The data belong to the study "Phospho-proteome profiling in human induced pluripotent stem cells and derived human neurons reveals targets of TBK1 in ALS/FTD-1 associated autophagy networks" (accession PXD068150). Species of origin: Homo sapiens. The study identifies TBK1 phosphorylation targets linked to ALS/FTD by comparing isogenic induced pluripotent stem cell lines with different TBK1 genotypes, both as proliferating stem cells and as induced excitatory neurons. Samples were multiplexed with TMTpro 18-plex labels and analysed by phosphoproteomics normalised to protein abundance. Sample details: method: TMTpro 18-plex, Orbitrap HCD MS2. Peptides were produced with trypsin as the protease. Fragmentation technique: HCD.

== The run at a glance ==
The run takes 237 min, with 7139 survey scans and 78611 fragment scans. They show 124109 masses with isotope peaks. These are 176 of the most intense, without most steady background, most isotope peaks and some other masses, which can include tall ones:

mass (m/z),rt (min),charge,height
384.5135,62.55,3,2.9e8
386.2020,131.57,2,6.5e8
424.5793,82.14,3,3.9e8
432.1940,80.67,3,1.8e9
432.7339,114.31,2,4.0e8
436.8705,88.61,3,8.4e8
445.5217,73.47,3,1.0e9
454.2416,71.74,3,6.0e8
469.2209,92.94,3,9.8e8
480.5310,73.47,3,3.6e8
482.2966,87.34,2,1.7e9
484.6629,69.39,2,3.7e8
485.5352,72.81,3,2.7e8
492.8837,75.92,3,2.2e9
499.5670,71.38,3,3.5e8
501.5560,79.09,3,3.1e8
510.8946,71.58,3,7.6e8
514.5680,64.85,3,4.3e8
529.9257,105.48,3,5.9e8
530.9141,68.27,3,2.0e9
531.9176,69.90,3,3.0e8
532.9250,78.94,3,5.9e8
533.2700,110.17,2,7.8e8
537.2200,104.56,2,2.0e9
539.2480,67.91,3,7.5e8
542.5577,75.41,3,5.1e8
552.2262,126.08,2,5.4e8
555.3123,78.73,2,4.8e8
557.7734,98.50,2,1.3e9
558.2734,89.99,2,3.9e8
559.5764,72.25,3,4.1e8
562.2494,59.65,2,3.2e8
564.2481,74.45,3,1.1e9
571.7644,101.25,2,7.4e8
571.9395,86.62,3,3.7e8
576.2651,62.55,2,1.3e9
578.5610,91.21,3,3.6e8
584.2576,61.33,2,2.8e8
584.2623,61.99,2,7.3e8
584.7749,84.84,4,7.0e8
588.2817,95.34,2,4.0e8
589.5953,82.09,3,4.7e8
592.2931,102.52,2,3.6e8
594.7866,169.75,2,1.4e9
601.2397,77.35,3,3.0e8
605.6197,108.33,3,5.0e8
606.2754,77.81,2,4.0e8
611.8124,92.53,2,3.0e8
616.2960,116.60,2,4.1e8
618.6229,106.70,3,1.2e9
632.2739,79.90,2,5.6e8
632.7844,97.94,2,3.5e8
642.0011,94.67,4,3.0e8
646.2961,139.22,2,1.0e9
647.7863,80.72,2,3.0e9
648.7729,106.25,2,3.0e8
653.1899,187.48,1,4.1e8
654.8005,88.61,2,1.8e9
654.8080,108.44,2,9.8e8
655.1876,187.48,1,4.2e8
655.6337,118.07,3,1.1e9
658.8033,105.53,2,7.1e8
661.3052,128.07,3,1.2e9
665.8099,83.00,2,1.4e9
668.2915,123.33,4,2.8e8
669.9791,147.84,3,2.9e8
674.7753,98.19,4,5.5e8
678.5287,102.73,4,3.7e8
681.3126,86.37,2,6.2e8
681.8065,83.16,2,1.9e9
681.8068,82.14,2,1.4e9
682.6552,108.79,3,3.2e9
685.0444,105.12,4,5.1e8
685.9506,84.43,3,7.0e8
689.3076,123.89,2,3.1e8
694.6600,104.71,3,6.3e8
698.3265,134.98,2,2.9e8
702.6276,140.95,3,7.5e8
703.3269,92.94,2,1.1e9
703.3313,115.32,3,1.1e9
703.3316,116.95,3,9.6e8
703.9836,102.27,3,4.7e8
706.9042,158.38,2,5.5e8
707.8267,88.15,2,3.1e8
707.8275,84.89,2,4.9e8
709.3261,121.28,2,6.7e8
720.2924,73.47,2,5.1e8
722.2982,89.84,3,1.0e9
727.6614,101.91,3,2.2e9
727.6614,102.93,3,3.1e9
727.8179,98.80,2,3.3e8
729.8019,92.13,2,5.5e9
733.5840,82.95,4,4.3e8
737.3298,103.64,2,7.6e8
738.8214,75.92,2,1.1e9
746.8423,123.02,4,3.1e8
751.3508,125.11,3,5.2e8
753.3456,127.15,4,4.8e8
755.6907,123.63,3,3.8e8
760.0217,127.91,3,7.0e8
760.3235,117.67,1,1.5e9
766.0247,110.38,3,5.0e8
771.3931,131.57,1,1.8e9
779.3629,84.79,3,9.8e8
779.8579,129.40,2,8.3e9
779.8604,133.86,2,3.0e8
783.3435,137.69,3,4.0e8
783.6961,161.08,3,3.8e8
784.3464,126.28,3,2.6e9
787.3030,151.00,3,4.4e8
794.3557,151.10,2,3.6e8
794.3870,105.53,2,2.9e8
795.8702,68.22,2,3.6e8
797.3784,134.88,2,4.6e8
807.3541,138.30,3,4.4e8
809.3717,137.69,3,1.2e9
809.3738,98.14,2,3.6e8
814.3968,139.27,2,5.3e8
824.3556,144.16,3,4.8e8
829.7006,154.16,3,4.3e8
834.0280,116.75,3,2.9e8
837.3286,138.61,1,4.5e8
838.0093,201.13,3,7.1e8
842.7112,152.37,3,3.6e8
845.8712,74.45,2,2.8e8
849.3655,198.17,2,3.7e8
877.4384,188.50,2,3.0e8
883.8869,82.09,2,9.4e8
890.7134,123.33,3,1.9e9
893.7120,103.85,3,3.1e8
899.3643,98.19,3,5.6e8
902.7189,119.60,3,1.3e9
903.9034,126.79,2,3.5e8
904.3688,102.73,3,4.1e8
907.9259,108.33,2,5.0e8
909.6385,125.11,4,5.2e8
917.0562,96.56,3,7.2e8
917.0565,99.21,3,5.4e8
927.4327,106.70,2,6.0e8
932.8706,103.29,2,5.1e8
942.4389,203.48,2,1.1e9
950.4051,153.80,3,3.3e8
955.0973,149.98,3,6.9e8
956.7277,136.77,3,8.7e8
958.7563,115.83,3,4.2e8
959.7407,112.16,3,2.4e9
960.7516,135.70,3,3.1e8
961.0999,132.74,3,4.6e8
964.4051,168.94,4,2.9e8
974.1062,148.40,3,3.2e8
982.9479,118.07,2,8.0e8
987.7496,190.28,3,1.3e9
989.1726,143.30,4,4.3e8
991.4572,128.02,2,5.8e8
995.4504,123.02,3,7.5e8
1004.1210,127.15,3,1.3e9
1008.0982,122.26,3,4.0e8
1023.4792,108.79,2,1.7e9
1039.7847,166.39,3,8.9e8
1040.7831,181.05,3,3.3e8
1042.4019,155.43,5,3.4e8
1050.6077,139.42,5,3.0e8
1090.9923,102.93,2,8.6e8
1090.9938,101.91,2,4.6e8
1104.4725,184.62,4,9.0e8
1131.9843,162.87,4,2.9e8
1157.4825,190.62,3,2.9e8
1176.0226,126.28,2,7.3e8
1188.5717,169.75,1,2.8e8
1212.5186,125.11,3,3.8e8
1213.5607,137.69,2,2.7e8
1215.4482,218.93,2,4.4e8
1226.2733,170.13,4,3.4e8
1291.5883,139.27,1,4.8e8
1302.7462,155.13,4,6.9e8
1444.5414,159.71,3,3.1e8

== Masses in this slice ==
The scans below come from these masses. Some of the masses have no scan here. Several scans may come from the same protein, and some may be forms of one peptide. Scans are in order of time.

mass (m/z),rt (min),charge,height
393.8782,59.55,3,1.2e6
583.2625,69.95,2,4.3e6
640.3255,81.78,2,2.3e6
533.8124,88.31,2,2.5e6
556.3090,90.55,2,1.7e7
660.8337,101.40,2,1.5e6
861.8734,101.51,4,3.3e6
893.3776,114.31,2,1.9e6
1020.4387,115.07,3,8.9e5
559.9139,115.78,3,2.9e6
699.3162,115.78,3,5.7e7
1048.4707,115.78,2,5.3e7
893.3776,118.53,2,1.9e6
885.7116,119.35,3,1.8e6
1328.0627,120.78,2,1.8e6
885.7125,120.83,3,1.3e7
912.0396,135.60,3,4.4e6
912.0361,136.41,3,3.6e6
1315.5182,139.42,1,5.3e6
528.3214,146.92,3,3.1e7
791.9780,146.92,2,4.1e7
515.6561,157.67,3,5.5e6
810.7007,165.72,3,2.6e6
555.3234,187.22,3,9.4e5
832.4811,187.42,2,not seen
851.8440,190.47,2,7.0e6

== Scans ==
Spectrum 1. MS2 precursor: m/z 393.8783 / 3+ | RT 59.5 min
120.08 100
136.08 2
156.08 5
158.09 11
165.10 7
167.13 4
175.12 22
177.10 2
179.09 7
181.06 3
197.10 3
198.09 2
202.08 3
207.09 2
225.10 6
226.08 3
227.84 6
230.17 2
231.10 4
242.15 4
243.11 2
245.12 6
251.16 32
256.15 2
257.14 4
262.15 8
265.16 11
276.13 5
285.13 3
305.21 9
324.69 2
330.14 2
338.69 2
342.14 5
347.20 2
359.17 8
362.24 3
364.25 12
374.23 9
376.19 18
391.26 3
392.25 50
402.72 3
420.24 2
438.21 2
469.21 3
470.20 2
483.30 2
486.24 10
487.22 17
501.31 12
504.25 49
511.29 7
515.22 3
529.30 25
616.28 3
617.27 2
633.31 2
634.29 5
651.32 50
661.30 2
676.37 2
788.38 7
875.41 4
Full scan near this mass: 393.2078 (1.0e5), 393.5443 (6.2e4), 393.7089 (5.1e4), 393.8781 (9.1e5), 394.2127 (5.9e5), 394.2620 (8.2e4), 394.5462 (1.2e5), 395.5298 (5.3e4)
Fragment ions: 175.12 -> y1 | 262.15 -> y2 | 376.19 -> y3 | 504.25 -> y4 | 651.32 -> y5 | 788.38 -> y6 | 392.25 -> b1 | 529.30 -> b2 | 265.16 -> b2++ | 676.37 -> b3 | 338.69 -> b3++ | 402.72 -> b4++ | 158.09 -> y1-NH3 | 245.12 -> y2-NH3 | 359.17 -> y3-NH3 | 486.24 -> y4-H2O | 487.22 -> y4-NH3 | 633.31 -> y5-H2O | 634.29 -> y5-NH3 | 511.29 -> b2-H2O | 256.15 -> b2-H2O++ | 364.25 -> a1 | 501.31 -> a2 | 202.08 -> internal NS | 243.11 -> internal QN | 257.14 -> internal HF-CO | 276.13 -> internal FQ | 285.13 -> internal HF | 330.14 -> internal QNS | 120.08 -> Imm-F | 305.21 -> cleaved tag
Top hit: (+304.21)-SHFQNSR [99%]
Protein: Pre-B-cell leukemia transcription factor-interacting protein 1 (PBXIP1, Q96AQ6)

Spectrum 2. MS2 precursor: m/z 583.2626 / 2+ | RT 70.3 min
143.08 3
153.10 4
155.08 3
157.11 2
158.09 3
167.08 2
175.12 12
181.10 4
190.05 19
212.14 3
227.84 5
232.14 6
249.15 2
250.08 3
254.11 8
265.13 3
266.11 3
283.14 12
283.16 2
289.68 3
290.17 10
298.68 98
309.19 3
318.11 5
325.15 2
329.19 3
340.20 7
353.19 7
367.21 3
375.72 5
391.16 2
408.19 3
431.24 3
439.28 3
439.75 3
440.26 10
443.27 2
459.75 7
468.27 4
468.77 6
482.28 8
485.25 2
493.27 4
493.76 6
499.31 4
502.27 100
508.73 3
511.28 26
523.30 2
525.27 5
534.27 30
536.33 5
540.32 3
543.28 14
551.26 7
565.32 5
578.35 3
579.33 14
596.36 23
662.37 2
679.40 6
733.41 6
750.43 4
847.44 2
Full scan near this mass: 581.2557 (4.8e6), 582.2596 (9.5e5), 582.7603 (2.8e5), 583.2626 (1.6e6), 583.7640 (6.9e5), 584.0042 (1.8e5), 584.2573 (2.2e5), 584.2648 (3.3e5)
Fragment ions: nothing assigned
Top hit: unknown

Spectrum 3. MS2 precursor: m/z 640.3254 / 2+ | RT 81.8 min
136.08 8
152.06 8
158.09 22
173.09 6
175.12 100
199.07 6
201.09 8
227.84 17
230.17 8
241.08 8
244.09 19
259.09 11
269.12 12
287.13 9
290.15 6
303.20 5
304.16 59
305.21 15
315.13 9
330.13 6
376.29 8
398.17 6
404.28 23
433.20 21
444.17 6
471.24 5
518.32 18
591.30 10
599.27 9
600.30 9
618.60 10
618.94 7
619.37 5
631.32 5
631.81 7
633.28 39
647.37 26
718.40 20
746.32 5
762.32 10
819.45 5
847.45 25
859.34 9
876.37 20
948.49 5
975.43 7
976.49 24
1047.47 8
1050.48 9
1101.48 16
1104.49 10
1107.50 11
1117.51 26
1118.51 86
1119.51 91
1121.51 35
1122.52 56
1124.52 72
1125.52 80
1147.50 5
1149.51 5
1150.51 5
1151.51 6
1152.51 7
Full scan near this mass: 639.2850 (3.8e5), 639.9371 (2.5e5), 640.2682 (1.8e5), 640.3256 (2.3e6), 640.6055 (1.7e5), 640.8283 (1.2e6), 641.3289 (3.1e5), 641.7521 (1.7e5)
Fragment ions: 175.12 -> y1 | 304.16 -> y2 | 433.20 -> y3 | 633.28 -> y5 | 762.32 -> y6 | 876.37 -> y7 | 404.28 -> b1 | 518.32 -> b2 | 647.37 -> b3 | 718.40 -> b4 | 847.45 -> b5 | 976.49 -> b6 | 158.09 -> y1-NH3 | 287.13 -> y2-NH3 | 859.34 -> y7-NH3 | 376.29 -> a1 | 619.37 -> a3 | 819.45 -> a5 | 948.49 -> a6 | 631.32 -> p-H2O++ | 631.81 -> p-NH3++ | 315.13 -> internal NEA | 330.13 -> internal EAE | 444.17 -> internal NEAE | 305.21 -> cleaved tag
Top hit: (+304.21)-VNEAEEER [99%]
Protein: SH3 domain-binding protein 5-like (SH3BP5L, Q7L8J4)

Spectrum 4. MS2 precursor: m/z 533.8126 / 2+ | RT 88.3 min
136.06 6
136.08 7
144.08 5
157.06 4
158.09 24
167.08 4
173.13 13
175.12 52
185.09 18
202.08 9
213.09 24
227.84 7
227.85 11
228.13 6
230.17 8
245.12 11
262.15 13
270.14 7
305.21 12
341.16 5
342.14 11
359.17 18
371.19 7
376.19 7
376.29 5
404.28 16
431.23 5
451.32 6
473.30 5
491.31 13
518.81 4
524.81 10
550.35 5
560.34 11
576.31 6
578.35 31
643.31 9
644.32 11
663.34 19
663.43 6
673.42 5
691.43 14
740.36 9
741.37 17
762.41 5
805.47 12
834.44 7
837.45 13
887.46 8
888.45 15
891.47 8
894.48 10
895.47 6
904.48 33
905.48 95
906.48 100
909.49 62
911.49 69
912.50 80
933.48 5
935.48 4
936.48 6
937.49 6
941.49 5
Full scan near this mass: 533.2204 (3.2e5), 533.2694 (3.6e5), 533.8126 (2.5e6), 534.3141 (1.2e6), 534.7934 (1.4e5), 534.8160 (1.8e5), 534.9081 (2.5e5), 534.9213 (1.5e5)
Fragment ions: 175.12 -> y1 | 262.15 -> y2 | 376.19 -> y3 | 576.31 -> y5 | 663.34 -> y6 | 404.28 -> b1 | 491.31 -> b2 | 578.35 -> b3 | 691.43 -> b4 | 805.47 -> b5 | 158.09 -> y1-NH3 | 245.12 -> y2-NH3 | 359.17 -> y3-NH3 | 473.30 -> b2-H2O | 560.34 -> b3-H2O | 673.42 -> b4-H2O | 376.29 -> a1 | 550.35 -> a3 | 663.43 -> a4 | 524.81 -> p-H2O++ | 305.21 -> cleaved tag
Top hit: (+304.21)-VSSINSR [99%]
Protein: Exosome complex component CSL4 (EXOSC1, Q9Y3B2)

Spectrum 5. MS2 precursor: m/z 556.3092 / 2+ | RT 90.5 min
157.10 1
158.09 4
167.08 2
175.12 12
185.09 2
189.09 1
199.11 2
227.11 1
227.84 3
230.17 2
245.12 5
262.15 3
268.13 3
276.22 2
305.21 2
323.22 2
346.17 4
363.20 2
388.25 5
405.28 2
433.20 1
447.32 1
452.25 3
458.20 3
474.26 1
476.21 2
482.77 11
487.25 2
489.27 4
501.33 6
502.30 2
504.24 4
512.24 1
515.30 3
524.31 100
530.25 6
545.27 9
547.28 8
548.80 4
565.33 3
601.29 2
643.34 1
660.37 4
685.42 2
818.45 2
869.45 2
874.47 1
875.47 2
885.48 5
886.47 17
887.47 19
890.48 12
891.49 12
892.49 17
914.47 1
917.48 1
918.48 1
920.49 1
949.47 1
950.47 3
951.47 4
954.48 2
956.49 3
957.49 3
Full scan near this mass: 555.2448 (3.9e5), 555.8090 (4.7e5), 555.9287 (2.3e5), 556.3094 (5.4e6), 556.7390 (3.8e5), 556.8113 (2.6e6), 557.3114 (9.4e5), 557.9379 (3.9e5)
Fragment ions: 175.12 -> y1 | 262.15 -> y2 | 363.20 -> y3 | 547.28 -> y5 | 660.37 -> y6 | 452.25 -> b1 | 565.33 -> b2 | 158.09 -> y1-NH3 | 245.12 -> y2-NH3 | 346.17 -> y3-NH3 | 433.20 -> y4-NH3 | 530.25 -> y5-NH3 | 643.34 -> y6-NH3 | 501.33 -> b2-CH4SO | 685.42 -> b4-CH4SO | 524.31 -> p-CH4SO++ | 305.21 -> cleaved tag
Top hit: (+304.21)-M(+15.99)LPSTSR [99%]
Protein: 26S proteasome non-ATPase regulatory subunit 3 (PSMD3, O43242)

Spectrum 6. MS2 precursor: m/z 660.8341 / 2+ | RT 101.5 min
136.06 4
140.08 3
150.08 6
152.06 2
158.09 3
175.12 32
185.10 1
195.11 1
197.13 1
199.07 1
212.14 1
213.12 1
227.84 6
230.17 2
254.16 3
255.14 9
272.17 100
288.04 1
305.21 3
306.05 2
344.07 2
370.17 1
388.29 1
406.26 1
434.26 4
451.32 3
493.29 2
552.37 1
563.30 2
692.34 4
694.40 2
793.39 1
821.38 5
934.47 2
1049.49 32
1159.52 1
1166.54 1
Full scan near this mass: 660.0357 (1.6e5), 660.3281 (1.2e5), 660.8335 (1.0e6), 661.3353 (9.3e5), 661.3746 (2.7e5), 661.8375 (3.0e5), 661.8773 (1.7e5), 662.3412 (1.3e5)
Fragment ions: 175.12 -> y1 | 272.17 -> y2 | 434.26 -> b1 | 563.30 -> b2 | 692.34 -> b3 | 821.38 -> b4 | 934.47 -> b5 | 1049.49 -> b6 | 158.09 -> y1-NH3 | 254.16 -> y2-H2O | 255.14 -> y2-NH3 | 370.17 -> y3-NH3 | 406.26 -> a1 | 793.39 -> a4 | 305.21 -> cleaved tag
Top hit: (+304.21)-EEEELDPR [99%]
Protein: SH3 domain-binding protein 5-like (SH3BP5L, Q7L8J4)

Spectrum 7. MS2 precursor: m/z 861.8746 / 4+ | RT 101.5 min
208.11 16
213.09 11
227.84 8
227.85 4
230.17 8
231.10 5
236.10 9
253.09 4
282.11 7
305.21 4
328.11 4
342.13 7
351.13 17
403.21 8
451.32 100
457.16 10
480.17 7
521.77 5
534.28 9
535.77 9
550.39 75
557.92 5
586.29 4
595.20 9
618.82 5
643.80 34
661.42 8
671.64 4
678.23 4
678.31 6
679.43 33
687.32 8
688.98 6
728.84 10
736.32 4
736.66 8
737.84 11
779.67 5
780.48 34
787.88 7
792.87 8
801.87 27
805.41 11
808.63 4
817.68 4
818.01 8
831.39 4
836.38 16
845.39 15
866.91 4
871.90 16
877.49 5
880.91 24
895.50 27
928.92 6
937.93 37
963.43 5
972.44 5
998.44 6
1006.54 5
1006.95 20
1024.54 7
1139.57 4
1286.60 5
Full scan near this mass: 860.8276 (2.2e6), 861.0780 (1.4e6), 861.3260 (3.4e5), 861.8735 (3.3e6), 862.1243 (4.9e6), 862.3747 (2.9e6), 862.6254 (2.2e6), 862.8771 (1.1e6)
Fragment ions: 451.32 -> y1 | 550.39 -> y2 | 679.43 -> y3 | 780.48 -> y4 | 895.50 -> y5 | 1024.54 -> y6 | 1139.57 -> y7 | 618.82 -> y8++ | 534.28 -> b2 | 805.41 -> b4 | 403.21 -> b4++ | 535.77 -> b6++ | 586.29 -> b7++ | 1286.60 -> b8 | 643.80 -> b8++ | 687.32 -> b9++ | 737.84 -> b10++ | 801.87 -> b11++ | 845.39 -> b12++ | 880.91 -> b13++ | 937.93 -> b14++ | 661.42 -> y3-H2O | 877.49 -> y5-H2O | 1006.54 -> y6-H2O | 678.31 -> b9-H2O++ | 728.84 -> b10-H2O++ | 792.87 -> b11-H2O++ | 836.38 -> b12-H2O++ | 871.90 -> b13-H2O++ | 928.92 -> b14-H2O++ | 972.44 -> b15-H3PO4++ | 213.09 -> internal PD | 231.10 -> internal TE | 342.13 -> internal PDE | 457.16 -> internal PDED | 305.21 -> cleaved tag
Top hit: (+304.21)-NDRDQHTDSTQSANS(+79.97)S(+79.97)PDEDTEVK(+304.21) [40%] or (+304.21)-NDRDQHTDSTQS(+79.97)ANSS(+79.97)PDEDTEVK(+304.21) [35%] or (+304.21)-NDRDQHTDS(+79.97)TQSANSS(+79.97)PDEDTEVK(+304.21) [15%] or (+304.21)-NDRDQHTDST(+79.97)QSANSS(+79.97)PDEDTEVK(+304.21) [10%]
Localization is not certain.
Protein: Histone-lysine N-methyltransferase 2A (KMT2A, Q03164)

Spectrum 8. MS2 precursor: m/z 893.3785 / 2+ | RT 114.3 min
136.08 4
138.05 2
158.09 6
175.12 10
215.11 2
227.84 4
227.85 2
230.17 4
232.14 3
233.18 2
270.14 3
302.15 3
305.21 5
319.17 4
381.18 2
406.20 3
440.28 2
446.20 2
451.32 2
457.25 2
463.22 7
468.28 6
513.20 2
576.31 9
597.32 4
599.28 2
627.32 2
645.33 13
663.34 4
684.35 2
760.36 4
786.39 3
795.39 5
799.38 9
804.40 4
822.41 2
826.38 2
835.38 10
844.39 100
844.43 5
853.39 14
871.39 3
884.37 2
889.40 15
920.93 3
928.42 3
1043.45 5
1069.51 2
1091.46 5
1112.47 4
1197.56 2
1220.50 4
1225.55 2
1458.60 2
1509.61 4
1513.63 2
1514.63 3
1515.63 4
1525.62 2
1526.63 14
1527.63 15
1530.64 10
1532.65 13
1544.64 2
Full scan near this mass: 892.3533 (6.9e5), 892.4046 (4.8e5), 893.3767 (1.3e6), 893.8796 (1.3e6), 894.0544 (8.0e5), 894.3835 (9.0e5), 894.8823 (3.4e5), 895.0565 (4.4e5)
Fragment ions: 175.12 -> y1 | 232.14 -> y2 | 319.17 -> y3 | 406.20 -> y4 | 463.22 -> y5 | 576.31 -> y6 | 468.28 -> b1 | 597.32 -> b2 | 684.35 -> b3 | 799.38 -> b4 | 928.42 -> b5 | 1043.45 -> b6 | 158.09 -> y1-NH3 | 215.11 -> y2-NH3 | 302.15 -> y3-NH3 | 446.20 -> y5-NH3 | 645.33 -> y7-H3PO4 | 760.36 -> y8-H3PO4 | 889.40 -> y9-H3PO4 | 1091.46 -> y11-H3PO4 | 1220.50 -> y12-H3PO4 | 1112.47 -> b7-H3PO4 | 1225.55 -> b8-H3PO4 | 440.28 -> a1 | 844.39 -> p-H3PO4++ | 884.37 -> p-H2O++ | 136.08 -> Imm-Y | 305.21 -> cleaved tag
Top hit: (+304.21)-YESDEDS(+79.97)LGSSGR [99%]
Protein: Eukaryotic elongation factor 2 kinase (EEF2K, O00418)

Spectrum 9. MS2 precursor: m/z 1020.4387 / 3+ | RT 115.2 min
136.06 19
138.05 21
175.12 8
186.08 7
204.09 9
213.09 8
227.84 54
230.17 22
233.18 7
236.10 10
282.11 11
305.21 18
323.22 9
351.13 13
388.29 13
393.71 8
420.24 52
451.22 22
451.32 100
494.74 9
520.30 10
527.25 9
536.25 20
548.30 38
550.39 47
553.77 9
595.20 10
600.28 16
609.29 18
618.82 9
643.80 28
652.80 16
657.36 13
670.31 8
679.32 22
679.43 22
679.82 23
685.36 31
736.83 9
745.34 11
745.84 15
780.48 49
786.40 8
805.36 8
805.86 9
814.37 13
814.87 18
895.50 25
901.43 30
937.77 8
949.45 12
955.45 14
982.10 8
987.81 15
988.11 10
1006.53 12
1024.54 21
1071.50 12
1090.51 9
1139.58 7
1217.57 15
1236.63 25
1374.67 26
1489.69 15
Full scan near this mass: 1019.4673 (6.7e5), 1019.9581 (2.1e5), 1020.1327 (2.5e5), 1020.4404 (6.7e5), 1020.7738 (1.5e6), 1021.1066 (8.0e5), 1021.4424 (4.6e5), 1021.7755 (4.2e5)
Fragment ions: 451.32 -> y1 | 550.39 -> y2 | 679.43 -> y3 | 780.48 -> y4 | 895.50 -> y5 | 1024.54 -> y6 | 1139.58 -> y7 | 1236.63 -> y8 | 618.82 -> y8++ | 420.24 -> b1 | 548.30 -> b2 | 685.36 -> b3 | 786.40 -> b4 | 393.71 -> b4++ | 901.43 -> b5 | 451.22 -> b5++ | 494.74 -> b6++ | 1217.57 -> b8 | 609.29 -> b8++ | 652.80 -> b9++ | 1489.69 -> b11 | 745.34 -> b11++ | 1006.53 -> y6-H2O | 1071.50 -> b7-H2O | 536.25 -> b7-H2O++ | 600.28 -> b8-H2O++ | 643.80 -> b9-H2O++ | 679.32 -> b10-H2O++ | 736.83 -> b11-NH3++ | 520.30 -> a2 | 657.36 -> a3 | 213.09 -> internal PD | 305.21 -> cleaved tag | 679.82 -> b10-H2O++ M+1 | 745.84 -> b11++ M+1
Top hit: (+304.21)-DQHTDSTQSANS(+79.97)S(+79.97)PDEDTEVK(+304.21) [75%] or (+304.21)-DQHTDSTQS(+79.97)ANSS(+79.97)PDEDTEVK(+304.21) [10%] or (+304.21)-DQHTDST(+79.97)QSANSS(+79.97)PDEDTEVK(+304.21) [5%]
Localization is not certain.
Protein: Histone-lysine N-methyltransferase 2A (KMT2A, Q03164)

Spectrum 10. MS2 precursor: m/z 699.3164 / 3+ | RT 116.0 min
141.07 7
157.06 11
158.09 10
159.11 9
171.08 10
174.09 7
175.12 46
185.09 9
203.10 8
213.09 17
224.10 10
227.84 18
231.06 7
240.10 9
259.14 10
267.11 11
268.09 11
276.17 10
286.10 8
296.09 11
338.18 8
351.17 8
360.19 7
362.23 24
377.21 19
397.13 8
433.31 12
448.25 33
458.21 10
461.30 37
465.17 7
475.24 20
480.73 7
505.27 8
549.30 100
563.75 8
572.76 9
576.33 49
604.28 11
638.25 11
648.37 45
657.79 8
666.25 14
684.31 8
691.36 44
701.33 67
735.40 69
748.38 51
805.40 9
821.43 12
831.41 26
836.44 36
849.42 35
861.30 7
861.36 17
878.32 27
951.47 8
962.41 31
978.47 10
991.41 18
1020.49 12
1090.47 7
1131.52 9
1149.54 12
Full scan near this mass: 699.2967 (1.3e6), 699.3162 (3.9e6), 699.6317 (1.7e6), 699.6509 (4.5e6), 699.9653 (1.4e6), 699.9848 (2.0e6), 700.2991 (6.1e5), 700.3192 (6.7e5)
Fragment ions: 175.12 -> y1 | 276.17 -> y2 | 377.21 -> y3 | 448.25 -> y4 | 549.30 -> y5 | 648.37 -> y6 | 735.40 -> y7 | 836.44 -> y8 | 951.47 -> y9 | 362.23 -> b1 | 461.30 -> b2 | 576.33 -> b3 | 691.36 -> b4 | 748.38 -> b5 | 849.42 -> b6 | 978.47 -> b7 | 158.09 -> y1-NH3 | 259.14 -> y2-NH3 | 360.19 -> y3-NH3 | 1020.49 -> y10-H3PO4 | 1149.54 -> y11-H3PO4 | 831.41 -> b6-H2O | 433.31 -> a2 | 821.43 -> a6 | 185.09 -> internal TT-H2O | 203.10 -> internal TT | 231.06 -> internal DD
Top hit: (+304.21)-GVDDGTES(+79.97)DTSVTATTR [99%]
Protein: Histone-lysine N-methyltransferase 2A (KMT2A, Q03164)

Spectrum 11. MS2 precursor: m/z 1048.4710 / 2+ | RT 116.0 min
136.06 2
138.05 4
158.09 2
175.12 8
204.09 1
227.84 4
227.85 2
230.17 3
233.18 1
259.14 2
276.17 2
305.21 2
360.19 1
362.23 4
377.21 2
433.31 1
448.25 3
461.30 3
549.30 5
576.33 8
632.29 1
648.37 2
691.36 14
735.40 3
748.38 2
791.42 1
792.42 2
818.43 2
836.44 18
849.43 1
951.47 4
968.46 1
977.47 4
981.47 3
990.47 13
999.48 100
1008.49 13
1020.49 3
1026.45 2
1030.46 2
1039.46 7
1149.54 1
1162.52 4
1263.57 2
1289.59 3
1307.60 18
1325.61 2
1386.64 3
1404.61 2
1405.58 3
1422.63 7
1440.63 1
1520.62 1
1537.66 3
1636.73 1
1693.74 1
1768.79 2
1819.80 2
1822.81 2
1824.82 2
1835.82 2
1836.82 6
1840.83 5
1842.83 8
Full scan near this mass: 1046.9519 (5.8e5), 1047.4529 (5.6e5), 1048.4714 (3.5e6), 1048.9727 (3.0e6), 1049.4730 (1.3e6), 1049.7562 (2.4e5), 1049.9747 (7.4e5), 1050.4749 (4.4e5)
Same neutral mass as scan 10, in a different charge state and at about the same time. The peaks in common include scan 10's y2, y3, y4, y5, y6, y7, y8 and y9.
Fragment ions: 175.12 -> y1 | 276.17 -> y2 | 377.21 -> y3 | 448.25 -> y4 | 549.30 -> y5 | 648.37 -> y6 | 735.40 -> y7 | 836.44 -> y8 | 951.47 -> y9 | 1405.58 -> y13 | 1520.62 -> y14 | 362.23 -> b1 | 461.30 -> b2 | 576.33 -> b3 | 691.36 -> b4 | 748.38 -> b5 | 849.43 -> b6 | 158.09 -> y1-NH3 | 259.14 -> y2-NH3 | 360.19 -> y3-NH3 | 818.43 -> y8-H2O | 1020.49 -> y10-H3PO4 | 1149.54 -> y11-H3PO4 | 1307.60 -> y13-H3PO4 | 1422.63 -> y14-H3PO4 | 1537.66 -> y15-H3PO4 | 1636.73 -> y16-H3PO4 | 1162.52 -> b9-H3PO4 | 433.31 -> a2 | 999.48 -> p-H3PO4++ | 1039.46 -> p-H2O++ | 305.21 -> cleaved tag
Top hit: (+304.21)-GVDDGTES(+79.97)DTSVTATTR [98%]
Protein: Histone-lysine N-methyltransferase 2A (KMT2A, Q03164)

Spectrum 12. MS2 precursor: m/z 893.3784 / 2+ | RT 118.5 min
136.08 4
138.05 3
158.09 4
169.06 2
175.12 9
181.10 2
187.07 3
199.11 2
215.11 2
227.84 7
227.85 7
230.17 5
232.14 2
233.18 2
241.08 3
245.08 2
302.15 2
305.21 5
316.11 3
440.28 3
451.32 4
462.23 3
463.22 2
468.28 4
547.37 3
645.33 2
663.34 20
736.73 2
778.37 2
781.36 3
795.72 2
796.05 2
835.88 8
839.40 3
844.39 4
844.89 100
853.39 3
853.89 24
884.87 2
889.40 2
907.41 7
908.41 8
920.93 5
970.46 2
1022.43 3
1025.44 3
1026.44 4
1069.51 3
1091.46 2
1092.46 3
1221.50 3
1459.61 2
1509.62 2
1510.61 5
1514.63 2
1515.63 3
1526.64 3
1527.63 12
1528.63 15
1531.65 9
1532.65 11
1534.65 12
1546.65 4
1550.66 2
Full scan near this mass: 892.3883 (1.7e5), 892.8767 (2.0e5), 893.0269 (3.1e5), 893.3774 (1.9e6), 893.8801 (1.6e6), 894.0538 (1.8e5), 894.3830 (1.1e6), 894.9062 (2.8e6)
The same precursor as scan 8, but 4 min later. A modification may sit on another residue here, which would move the fragments between the two sites. Recurring here: scan 8's b1, y1, y2 and y5.
Fragment ions: 175.12 -> y1 | 232.14 -> y2 | 463.22 -> y5 | 663.34 -> y7 | 778.37 -> y8 | 907.41 -> y9 | 1022.43 -> y10 | 468.28 -> b1 | 158.09 -> y1-NH3 | 215.11 -> y2-NH3 | 302.15 -> y3-NH3 | 645.33 -> y7-H2O | 889.40 -> y9-H2O | 1091.46 -> y11-H3PO4 | 781.36 -> b4-H3PO4 | 1025.44 -> b6-H3PO4 | 440.28 -> a1 | 844.39 -> p-H3PO4++ | 136.08 -> Imm-Y | 305.21 -> cleaved tag
Top hit: (+304.21)-YES(+79.97)DEDSLGSSGR [99%]
Protein: Eukaryotic elongation factor 2 kinase (EEF2K, O00418)

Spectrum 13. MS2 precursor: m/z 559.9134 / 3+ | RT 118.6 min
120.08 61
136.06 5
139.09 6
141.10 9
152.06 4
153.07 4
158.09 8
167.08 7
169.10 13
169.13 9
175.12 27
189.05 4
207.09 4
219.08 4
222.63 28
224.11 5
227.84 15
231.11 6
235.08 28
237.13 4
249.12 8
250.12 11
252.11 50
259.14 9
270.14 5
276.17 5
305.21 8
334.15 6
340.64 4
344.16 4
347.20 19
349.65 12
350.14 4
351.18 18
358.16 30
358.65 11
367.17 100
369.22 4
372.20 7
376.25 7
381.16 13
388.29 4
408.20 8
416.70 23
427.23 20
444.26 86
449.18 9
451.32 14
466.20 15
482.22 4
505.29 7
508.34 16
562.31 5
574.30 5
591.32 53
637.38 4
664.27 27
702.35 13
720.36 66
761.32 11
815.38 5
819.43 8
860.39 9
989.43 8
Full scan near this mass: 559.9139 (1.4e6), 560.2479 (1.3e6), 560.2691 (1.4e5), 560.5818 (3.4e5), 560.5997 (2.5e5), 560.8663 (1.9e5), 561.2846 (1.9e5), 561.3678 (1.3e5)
Fragment ions: nothing assigned
Top hit: no peptide assigned

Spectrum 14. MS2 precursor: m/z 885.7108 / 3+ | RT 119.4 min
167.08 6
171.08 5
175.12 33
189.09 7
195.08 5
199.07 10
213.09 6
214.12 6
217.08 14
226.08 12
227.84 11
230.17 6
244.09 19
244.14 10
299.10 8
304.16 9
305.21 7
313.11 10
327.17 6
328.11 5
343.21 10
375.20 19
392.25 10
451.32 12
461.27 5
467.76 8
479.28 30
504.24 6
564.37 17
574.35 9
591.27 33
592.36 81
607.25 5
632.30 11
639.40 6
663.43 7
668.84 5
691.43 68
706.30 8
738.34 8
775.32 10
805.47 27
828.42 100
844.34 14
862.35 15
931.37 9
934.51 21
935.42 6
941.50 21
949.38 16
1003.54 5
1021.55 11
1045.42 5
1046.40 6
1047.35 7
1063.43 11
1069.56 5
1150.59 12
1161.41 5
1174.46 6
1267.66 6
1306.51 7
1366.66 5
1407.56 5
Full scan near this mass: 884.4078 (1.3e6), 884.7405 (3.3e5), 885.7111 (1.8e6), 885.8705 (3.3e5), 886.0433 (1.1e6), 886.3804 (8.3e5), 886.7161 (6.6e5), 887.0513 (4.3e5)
Fragment ions: 175.12 -> y1 | 304.16 -> y2 | 375.20 -> y3 | 504.24 -> y4 | 591.27 -> y5 | 706.30 -> y6 | 1047.35 -> y9 | 1161.41 -> y10 | 392.25 -> b1 | 479.28 -> b2 | 592.36 -> b3 | 691.43 -> b4 | 805.47 -> b5 | 934.51 -> b6 | 1021.55 -> b7 | 1150.59 -> b8 | 1366.66 -> b10 | 775.32 -> y7-H2O | 862.35 -> y8-H3PO4 | 949.38 -> y9-H3PO4 | 1063.43 -> y10-H3PO4 | 1306.51 -> y12-H3PO4 | 1407.56 -> y13-H3PO4 | 461.27 -> b2-H2O | 574.35 -> b3-H2O | 1003.54 -> b7-H2O | 564.37 -> a3 | 663.43 -> a4 | 189.09 -> internal ES-CO | 199.07 -> internal ES-H2O | 214.12 -> internal VN | 217.08 -> internal ES | 226.08 -> internal NE-H2O | 244.09 -> internal NE | 305.21 -> cleaved tag
Top hit: (+304.21)-SSLVNESETN(+0.98)QNSS(+79.97)SDSEAER [85%]
Protein: Transcription factor 7-like 2 (TCF7L2, Q9NQB0)

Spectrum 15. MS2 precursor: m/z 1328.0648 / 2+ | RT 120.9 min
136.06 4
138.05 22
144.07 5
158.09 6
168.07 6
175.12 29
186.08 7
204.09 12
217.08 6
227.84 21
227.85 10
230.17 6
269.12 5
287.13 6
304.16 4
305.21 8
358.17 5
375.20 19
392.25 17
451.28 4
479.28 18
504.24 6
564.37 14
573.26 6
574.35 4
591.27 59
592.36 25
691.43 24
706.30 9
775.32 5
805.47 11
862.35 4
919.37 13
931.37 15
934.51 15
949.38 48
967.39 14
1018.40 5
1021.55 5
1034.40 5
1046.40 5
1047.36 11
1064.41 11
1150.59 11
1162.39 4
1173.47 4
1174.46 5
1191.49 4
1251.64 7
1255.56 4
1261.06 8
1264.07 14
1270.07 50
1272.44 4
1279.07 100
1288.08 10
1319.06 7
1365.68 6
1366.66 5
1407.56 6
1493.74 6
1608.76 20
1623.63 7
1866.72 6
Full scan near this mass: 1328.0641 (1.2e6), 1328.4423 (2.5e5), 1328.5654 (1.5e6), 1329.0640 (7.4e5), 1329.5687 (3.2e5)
The same neutral mass as scan 14, in a different charge state. A modification may sit on another residue here, which would move the fragments between the two sites. Shared peaks include scan 14's b8, y1, y2, y3, y4, y5, y6 and y9.
Fragment ions: 175.12 -> y1 | 304.16 -> y2 | 375.20 -> y3 | 504.24 -> y4 | 591.27 -> y5 | 706.30 -> y6 | 1047.36 -> y9 | 1162.39 -> y10 | 392.25 -> b1 | 479.28 -> b2 | 592.36 -> b3 | 691.43 -> b4 | 805.47 -> b5 | 934.51 -> b6 | 1021.55 -> b7 | 1150.59 -> b8 | 1251.64 -> b9 | 1365.68 -> b10 | 1493.74 -> b11 | 1608.76 -> b12 | 158.09 -> y1-NH3 | 287.13 -> y2-NH3 | 358.17 -> y3-NH3 | 573.26 -> y5-H2O | 775.32 -> y7-H2O | 862.35 -> y8-H2O | 949.38 -> y9-H3PO4 | 1064.41 -> y10-H3PO4 | 1272.44 -> y11-H2O | 1407.56 -> y13-H3PO4 | 1623.63 -> y15-H3PO4 | 1866.72 -> y17-H3PO4 | 574.35 -> b3-H2O | 451.28 -> a2 | 564.37 -> a3 | 1279.07 -> p-H3PO4++ | 1319.06 -> p-H2O++ | 217.08 -> internal ES | 305.21 -> cleaved tag
Top hit: (+304.21)-SSLVNESETNQN(+0.98)S(+79.97)SSDSEAER [90%]
Protein: Transcription factor 7-like 2 (TCF7L2, Q9NQB0)

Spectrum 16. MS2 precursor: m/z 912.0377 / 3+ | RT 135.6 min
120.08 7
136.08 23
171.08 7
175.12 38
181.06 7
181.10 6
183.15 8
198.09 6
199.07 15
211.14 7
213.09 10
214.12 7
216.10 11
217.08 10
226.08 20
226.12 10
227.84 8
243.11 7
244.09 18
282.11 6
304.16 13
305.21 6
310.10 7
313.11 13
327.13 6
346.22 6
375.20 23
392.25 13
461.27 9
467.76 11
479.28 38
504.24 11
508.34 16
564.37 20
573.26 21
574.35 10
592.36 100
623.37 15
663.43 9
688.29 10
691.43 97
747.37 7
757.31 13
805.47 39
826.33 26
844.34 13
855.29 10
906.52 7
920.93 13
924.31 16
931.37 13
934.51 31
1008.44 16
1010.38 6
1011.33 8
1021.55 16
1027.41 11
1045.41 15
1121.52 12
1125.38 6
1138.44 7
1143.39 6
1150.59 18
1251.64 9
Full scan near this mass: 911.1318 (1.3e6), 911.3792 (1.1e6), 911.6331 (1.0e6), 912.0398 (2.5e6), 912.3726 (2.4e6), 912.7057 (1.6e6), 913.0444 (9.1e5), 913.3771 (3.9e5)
Compared with scan 15, this peptide measures about 78.98 Da heavier. Shared peaks include scan 15's b6, b7, b8, b9, y1, y2, y3 and y4.
Fragment ions: 175.12 -> y1 | 304.16 -> y2 | 375.20 -> y3 | 504.24 -> y4 | 392.25 -> b1 | 479.28 -> b2 | 592.36 -> b3 | 691.43 -> b4 | 805.47 -> b5 | 934.51 -> b6 | 1021.55 -> b7 | 1150.59 -> b8 | 1251.64 -> b9 | 573.26 -> y5-H3PO4 | 688.29 -> y6-H3PO4 | 855.29 -> y7-H3PO4 | 1143.39 -> y10-H3PO4 | 461.27 -> b2-H2O | 574.35 -> b3-H2O | 564.37 -> a3 | 663.43 -> a4 | 906.52 -> a6 | 198.09 -> internal TN-H2O | 199.07 -> internal ES-H2O | 214.12 -> internal VN | 216.10 -> internal TN | 217.08 -> internal ES | 226.08 -> internal NE-H2O | 243.11 -> internal NQ | 244.09 -> internal NE | 305.21 -> cleaved tag
Top hit: (+304.21)-SSLVNESETNQNSSS(+79.97)DS(+79.97)EAER [80%] or (+304.21)-SSLVNESETNQNSS(+79.97)SDS(+79.97)EAER [10%] or (+304.21)-SSLVNESETNQNS(+79.97)SSDS(+79.97)EAER [5%]
Localization is not certain.
Protein: Transcription factor 7-like 2 (TCF7L2, Q9NQB0)

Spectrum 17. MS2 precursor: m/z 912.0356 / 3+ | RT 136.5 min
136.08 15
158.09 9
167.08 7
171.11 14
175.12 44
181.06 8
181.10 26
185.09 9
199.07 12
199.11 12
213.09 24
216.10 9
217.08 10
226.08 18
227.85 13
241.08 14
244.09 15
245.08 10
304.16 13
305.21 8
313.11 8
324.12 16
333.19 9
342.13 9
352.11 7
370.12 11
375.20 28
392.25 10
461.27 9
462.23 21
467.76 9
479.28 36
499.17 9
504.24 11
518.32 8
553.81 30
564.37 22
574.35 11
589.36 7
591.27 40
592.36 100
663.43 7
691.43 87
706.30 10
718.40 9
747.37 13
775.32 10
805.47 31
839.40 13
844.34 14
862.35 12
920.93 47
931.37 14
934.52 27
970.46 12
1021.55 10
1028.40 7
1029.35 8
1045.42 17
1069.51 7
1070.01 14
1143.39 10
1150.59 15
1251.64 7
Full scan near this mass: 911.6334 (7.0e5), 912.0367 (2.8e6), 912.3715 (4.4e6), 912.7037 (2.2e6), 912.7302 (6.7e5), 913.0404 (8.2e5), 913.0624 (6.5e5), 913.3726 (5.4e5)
Relative to scan 15, the neutral mass is about 78.97 Da heavier. The peaks in common include that scan's b8, b9, y1, y2, y3, y4, y5 and y6.
Fragment ions: 175.12 -> y1 | 304.16 -> y2 | 375.20 -> y3 | 504.24 -> y4 | 591.27 -> y5 | 706.30 -> y6 | 392.25 -> b1 | 479.28 -> b2 | 592.36 -> b3 | 691.43 -> b4 | 805.47 -> b5 | 934.52 -> b6 | 1021.55 -> b7 | 1150.59 -> b8 | 1251.64 -> b9 | 158.09 -> y1-NH3 | 775.32 -> y7-H3PO4 | 862.35 -> y8-H3PO4 | 1029.35 -> y9-H3PO4 | 1143.39 -> y10-H3PO4 | 461.27 -> b2-H2O | 574.35 -> b3-H2O | 564.37 -> a3 | 663.43 -> a4 | 199.07 -> internal ES-H2O | 216.10 -> internal TN | 217.08 -> internal ES | 226.08 -> internal NE-H2O | 244.09 -> internal NE | 305.21 -> cleaved tag
Top hit: (+304.21)-SSLVNESETNQNS(+79.97)SS(+79.97)DSEAER [85%] or (+304.21)-SSLVNESETNQNS(+79.97)S(+79.97)SDSEAER [10%]
Localization is not certain.
Protein: Transcription factor 7-like 2 (TCF7L2, Q9NQB0)

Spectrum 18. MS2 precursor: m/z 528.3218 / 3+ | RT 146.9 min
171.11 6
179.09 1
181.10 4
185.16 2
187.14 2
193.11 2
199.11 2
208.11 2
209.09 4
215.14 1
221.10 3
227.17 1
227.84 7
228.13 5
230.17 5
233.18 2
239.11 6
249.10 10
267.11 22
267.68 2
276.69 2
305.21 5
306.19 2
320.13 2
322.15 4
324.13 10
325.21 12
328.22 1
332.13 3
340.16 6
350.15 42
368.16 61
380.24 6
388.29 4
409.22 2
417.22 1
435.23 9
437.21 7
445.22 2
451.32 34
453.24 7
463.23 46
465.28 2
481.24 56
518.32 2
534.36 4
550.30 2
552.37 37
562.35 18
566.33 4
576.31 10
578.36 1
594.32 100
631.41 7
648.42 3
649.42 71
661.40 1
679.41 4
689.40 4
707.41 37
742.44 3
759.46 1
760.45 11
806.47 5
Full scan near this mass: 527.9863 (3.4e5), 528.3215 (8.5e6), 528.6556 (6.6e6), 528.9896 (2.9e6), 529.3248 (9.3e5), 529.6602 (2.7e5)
Fragment ions: 451.32 -> y1 | 552.37 -> y2 | 276.69 -> y2++ | 649.42 -> y3 | 325.21 -> y3++ | 267.11 -> b2 | 368.16 -> b3 | 481.24 -> b4 | 594.32 -> b5 | 707.41 -> b6 | 806.47 -> b7 | 534.36 -> y2-H2O | 267.68 -> y2-H2O++ | 631.41 -> y3-H2O | 759.46 -> y4-H2O | 760.45 -> y4-NH3 | 380.24 -> y4-H2O++ | 249.10 -> b2-H2O | 350.15 -> b3-H2O | 463.23 -> b4-H2O | 576.31 -> b5-H2O | 689.40 -> b6-H2O | 239.11 -> a2 | 340.16 -> a3 | 453.24 -> a4 | 566.33 -> a5 | 679.41 -> a6 | 171.11 -> internal PT-CO | 181.10 -> internal PT-H2O | 187.14 -> internal TI-CO | 199.11 -> internal PT | 215.14 -> internal TI | 227.17 -> internal IL | 228.13 -> internal VQ | 328.22 -> internal TIL | 465.28 -> internal HTIL | 305.21 -> cleaved tag
Top hit: (+42.01)-SHTILLVQPTK(+304.21) [99%]
Protein: Enhancer of rudimentary homolog (ERH, P84090)

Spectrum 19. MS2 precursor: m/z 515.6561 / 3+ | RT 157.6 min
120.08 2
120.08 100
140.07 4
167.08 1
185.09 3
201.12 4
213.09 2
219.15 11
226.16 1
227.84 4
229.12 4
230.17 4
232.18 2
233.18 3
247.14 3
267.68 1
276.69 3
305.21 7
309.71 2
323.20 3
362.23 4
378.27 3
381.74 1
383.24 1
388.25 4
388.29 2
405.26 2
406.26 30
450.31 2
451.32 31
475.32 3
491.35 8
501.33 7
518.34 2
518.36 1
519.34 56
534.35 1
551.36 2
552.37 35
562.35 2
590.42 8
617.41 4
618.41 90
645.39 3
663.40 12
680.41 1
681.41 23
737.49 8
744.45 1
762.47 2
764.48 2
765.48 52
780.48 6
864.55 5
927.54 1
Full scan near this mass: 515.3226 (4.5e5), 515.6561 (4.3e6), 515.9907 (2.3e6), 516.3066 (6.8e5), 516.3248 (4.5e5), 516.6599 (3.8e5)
Fragment ions: 451.32 -> y1 | 226.16 -> y1++ | 552.37 -> y2 | 276.69 -> y2++ | 681.41 -> y3 | 780.48 -> y4 | 927.54 -> y5 | 406.26 -> b1 | 519.34 -> b2 | 618.41 -> b3 | 765.48 -> b4 | 864.55 -> b5 | 534.35 -> y2-H2O | 267.68 -> y2-H2O++ | 663.40 -> y3-H2O | 762.47 -> y4-H2O | 381.74 -> y4-H2O++ | 501.33 -> b2-H2O | 378.27 -> a1 | 491.35 -> a2 | 590.42 -> a3 | 737.49 -> a4 | 201.12 -> internal VE-CO | 219.15 -> internal VF-CO | 229.12 -> internal VE | 247.14 -> internal VF | 120.08 -> Imm-F | 305.21 -> cleaved tag
Top hit: (+304.21)-TIVFVETK(+304.21) [65%] or (+304.21)-TLVFVETK(+304.21) [35%]
Leucine and isoleucine cannot be told apart here.
Protein: Probable ATP-dependent RNA helicase DDX5 (DDX5, P17844) (or a close relative)

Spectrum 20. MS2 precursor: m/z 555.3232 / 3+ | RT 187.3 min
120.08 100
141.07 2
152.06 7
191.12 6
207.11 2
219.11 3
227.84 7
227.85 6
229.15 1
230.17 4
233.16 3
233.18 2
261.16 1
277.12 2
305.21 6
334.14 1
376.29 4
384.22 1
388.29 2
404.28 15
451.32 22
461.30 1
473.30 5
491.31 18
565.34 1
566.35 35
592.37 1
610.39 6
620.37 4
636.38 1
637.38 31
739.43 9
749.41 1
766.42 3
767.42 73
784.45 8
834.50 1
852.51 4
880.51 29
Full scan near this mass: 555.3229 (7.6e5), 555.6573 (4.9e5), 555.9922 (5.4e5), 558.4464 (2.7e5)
Fragment ions: 451.32 -> y1 | 566.35 -> y2 | 637.38 -> y3 | 784.45 -> y4 | 404.28 -> b1 | 491.31 -> b2 | 767.42 -> b4 | 880.51 -> b5 | 384.22 -> y4-NH3++ | 473.30 -> b2-H2O | 620.37 -> b3-H2O | 749.41 -> b4-H2O | 376.29 -> a1 | 610.39 -> a3 | 739.43 -> a4 | 852.51 -> a5 | 191.12 -> internal FA-CO | 219.11 -> internal FA | 233.16 -> internal LF-CO | 261.16 -> internal LF | 277.12 -> internal FE | 334.14 -> internal FAD | 120.08 -> Imm-F | 305.21 -> cleaved tag
Top hit: (+304.21)-VSFELFADK(+304.21) [99%]
Protein: Peptidyl-prolyl cis-trans isomerase A (PPIA, P62937)

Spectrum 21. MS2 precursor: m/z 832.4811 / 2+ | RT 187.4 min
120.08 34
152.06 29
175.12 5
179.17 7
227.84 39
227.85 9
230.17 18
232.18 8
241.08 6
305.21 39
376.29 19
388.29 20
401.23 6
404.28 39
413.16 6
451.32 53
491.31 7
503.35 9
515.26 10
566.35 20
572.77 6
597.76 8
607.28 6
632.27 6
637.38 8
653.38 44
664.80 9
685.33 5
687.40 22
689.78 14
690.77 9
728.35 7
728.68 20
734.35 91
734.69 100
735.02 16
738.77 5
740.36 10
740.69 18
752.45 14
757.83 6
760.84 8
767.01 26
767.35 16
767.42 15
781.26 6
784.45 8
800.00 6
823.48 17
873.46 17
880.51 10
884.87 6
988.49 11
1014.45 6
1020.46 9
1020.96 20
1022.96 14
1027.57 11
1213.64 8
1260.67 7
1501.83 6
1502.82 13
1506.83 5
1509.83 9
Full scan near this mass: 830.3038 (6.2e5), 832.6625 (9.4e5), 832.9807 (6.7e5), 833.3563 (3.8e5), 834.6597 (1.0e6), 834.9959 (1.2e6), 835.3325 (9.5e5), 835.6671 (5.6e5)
The same neutral mass as scan 20, in a different charge state and at about the same time. Shared peaks include scan 20's b1, b2, b4, b5, y1, y2, y3 and y4.
Fragment ions: 451.32 -> y1 | 566.35 -> y2 | 637.38 -> y3 | 784.45 -> y4 | 1260.67 -> y8 | 404.28 -> b1 | 491.31 -> b2 | 767.42 -> b4 | 880.51 -> b5 | 1027.57 -> b6 | 1213.64 -> b8 | 376.29 -> a1 | 120.08 -> Imm-F | 305.21 -> cleaved tag
Top hit: (+304.21)-VSFELFADK(+304.21) [99%]
Protein: Peptidyl-prolyl cis-trans isomerase A (PPIA, P62937)

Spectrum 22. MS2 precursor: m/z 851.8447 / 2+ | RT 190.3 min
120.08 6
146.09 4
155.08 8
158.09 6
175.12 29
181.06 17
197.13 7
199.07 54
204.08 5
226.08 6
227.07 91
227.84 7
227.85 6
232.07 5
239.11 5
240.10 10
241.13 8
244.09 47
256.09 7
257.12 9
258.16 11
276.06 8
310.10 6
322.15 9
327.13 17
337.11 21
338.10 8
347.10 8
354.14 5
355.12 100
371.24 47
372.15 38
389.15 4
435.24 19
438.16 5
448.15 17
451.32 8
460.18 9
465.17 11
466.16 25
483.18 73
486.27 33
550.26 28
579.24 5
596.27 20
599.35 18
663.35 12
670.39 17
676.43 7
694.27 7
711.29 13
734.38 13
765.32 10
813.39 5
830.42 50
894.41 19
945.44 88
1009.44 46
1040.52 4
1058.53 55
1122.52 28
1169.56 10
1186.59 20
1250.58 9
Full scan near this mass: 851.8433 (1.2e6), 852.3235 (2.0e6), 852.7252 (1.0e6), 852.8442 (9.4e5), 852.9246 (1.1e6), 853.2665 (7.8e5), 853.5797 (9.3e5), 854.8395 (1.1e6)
Fragment ions: 175.12 -> y1 | 322.15 -> y2 | 435.24 -> y3 | 550.26 -> y4 | 663.35 -> y5 | 734.38 -> y6 | 894.41 -> y7 | 1009.44 -> y8 | 1122.52 -> y9 | 1250.58 -> y10 | 158.09 -> y1-NH3 | 258.16 -> y2-CH4SO | 371.24 -> y3-CH4SO | 486.27 -> y4-CH4SO | 599.35 -> y5-CH4SO | 670.39 -> y6-CH4SO | 830.42 -> y7-CH4SO | 945.44 -> y8-CH4SO | 1058.53 -> y9-CH4SO | 1186.59 -> y10-CH4SO | 227.07 -> b2-H3PO4 | 355.12 -> b3-H3PO4 | 483.18 -> b4-H3PO4 | 596.27 -> b5-H3PO4 | 711.29 -> b6-H3PO4 | 347.10 -> internal DC(+57.02)A | 372.15 -> internal DQQ | 389.15 -> internal LDC(+57.02) | 460.18 -> internal LDC(+57.02)A
Top hit: (+42.01)-S(+79.97)DQQLDC(+57.02)ALDLM(+15.99)R [99%]
Protein: F-actin-capping protein subunit beta (CAPZB, P47756)

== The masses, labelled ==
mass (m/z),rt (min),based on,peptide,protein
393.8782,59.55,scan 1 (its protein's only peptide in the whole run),(+304.21)-SHFQNSR,PBXIP1 (rests on one peptide)
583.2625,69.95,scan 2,unlabelled,-
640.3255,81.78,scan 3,(+304.21)-VNEAEEER,SH3BP5L
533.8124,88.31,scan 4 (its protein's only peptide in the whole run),(+304.21)-VSSINSR,EXOSC1 (rests on one peptide)
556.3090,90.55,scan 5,(+304.21)-M(+15.99)LPSTSR,PSMD3
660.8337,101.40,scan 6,(+304.21)-EEEELDPR,SH3BP5L
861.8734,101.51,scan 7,(+304.21)-NDRDQHTDSTQSANS(+79.97)S(+79.97)PDEDTEVK(+304.21) (site uncertain),KMT2A
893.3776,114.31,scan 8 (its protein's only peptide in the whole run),(+304.21)-YESDEDS(+79.97)LGSSGR,EEF2K (rests on one peptide)
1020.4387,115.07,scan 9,(+304.21)-DQHTDSTQSANS(+79.97)S(+79.97)PDEDTEVK(+304.21) (site uncertain),KMT2A
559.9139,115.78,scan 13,unlabelled,-
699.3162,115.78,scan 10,(+304.21)-GVDDGTES(+79.97)DTSVTATTR,KMT2A
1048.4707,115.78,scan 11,(+304.21)-GVDDGTES(+79.97)DTSVTATTR,KMT2A
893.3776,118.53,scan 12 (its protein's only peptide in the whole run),(+304.21)-YES(+79.97)DEDSLGSSGR,EEF2K (rests on one peptide)
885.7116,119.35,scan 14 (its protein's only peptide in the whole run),(+304.21)-SSLVNESETN(+0.98)QNSS(+79.97)SDSEAER,TCF7L2 (rests on one peptide)
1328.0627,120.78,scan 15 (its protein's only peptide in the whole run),(+304.21)-SSLVNESETNQN(+0.98)S(+79.97)SSDSEAER,TCF7L2 (rests on one peptide)
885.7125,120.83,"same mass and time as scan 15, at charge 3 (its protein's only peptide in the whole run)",(+304.21)-SSLVNESETNQN(+0.98)S(+79.97)SSDSEAER,TCF7L2 (rests on one peptide)
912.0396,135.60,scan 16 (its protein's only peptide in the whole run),(+304.21)-SSLVNESETNQNSSS(+79.97)DS(+79.97)EAER (site uncertain),TCF7L2 (rests on one peptide)
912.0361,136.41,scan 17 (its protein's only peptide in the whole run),(+304.21)-SSLVNESETNQNS(+79.97)SS(+79.97)DSEAER (site uncertain),TCF7L2 (rests on one peptide)
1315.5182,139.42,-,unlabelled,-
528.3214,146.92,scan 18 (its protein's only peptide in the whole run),(+42.01)-SHTILLVQPTK(+304.21),ERH (rests on one peptide)
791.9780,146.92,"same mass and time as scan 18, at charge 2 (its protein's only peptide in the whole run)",(+42.01)-SHTILLVQPTK(+304.21),ERH (rests on one peptide)
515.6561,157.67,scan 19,(+304.21)-TIVFVETK(+304.21) (I or L uncertain),DDX5 (or a close relative)
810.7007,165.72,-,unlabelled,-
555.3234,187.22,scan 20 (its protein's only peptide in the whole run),(+304.21)-VSFELFADK(+304.21),PPIA (rests on one peptide)
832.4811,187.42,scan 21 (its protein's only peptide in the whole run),(+304.21)-VSFELFADK(+304.21),PPIA (rests on one peptide)
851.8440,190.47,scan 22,(+42.01)-S(+79.97)DQQLDC(+57.02)ALDLM(+15.99)R,CAPZB

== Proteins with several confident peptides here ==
- Scans 3 and 6: 2 peptides of SH3 domain-binding protein 5-like (SH3BP5L, Q7L8J4). These scans cover residues 52-59 and 180-187 of its 393 residues.
- Scans 7, 9, 10 and 11: 3 peptides of Histone-lysine N-methyltransferase 2A (KMT2A, Q03164). These scans cover residues 2377-2400 and 2719-2735 of its 3969 residues.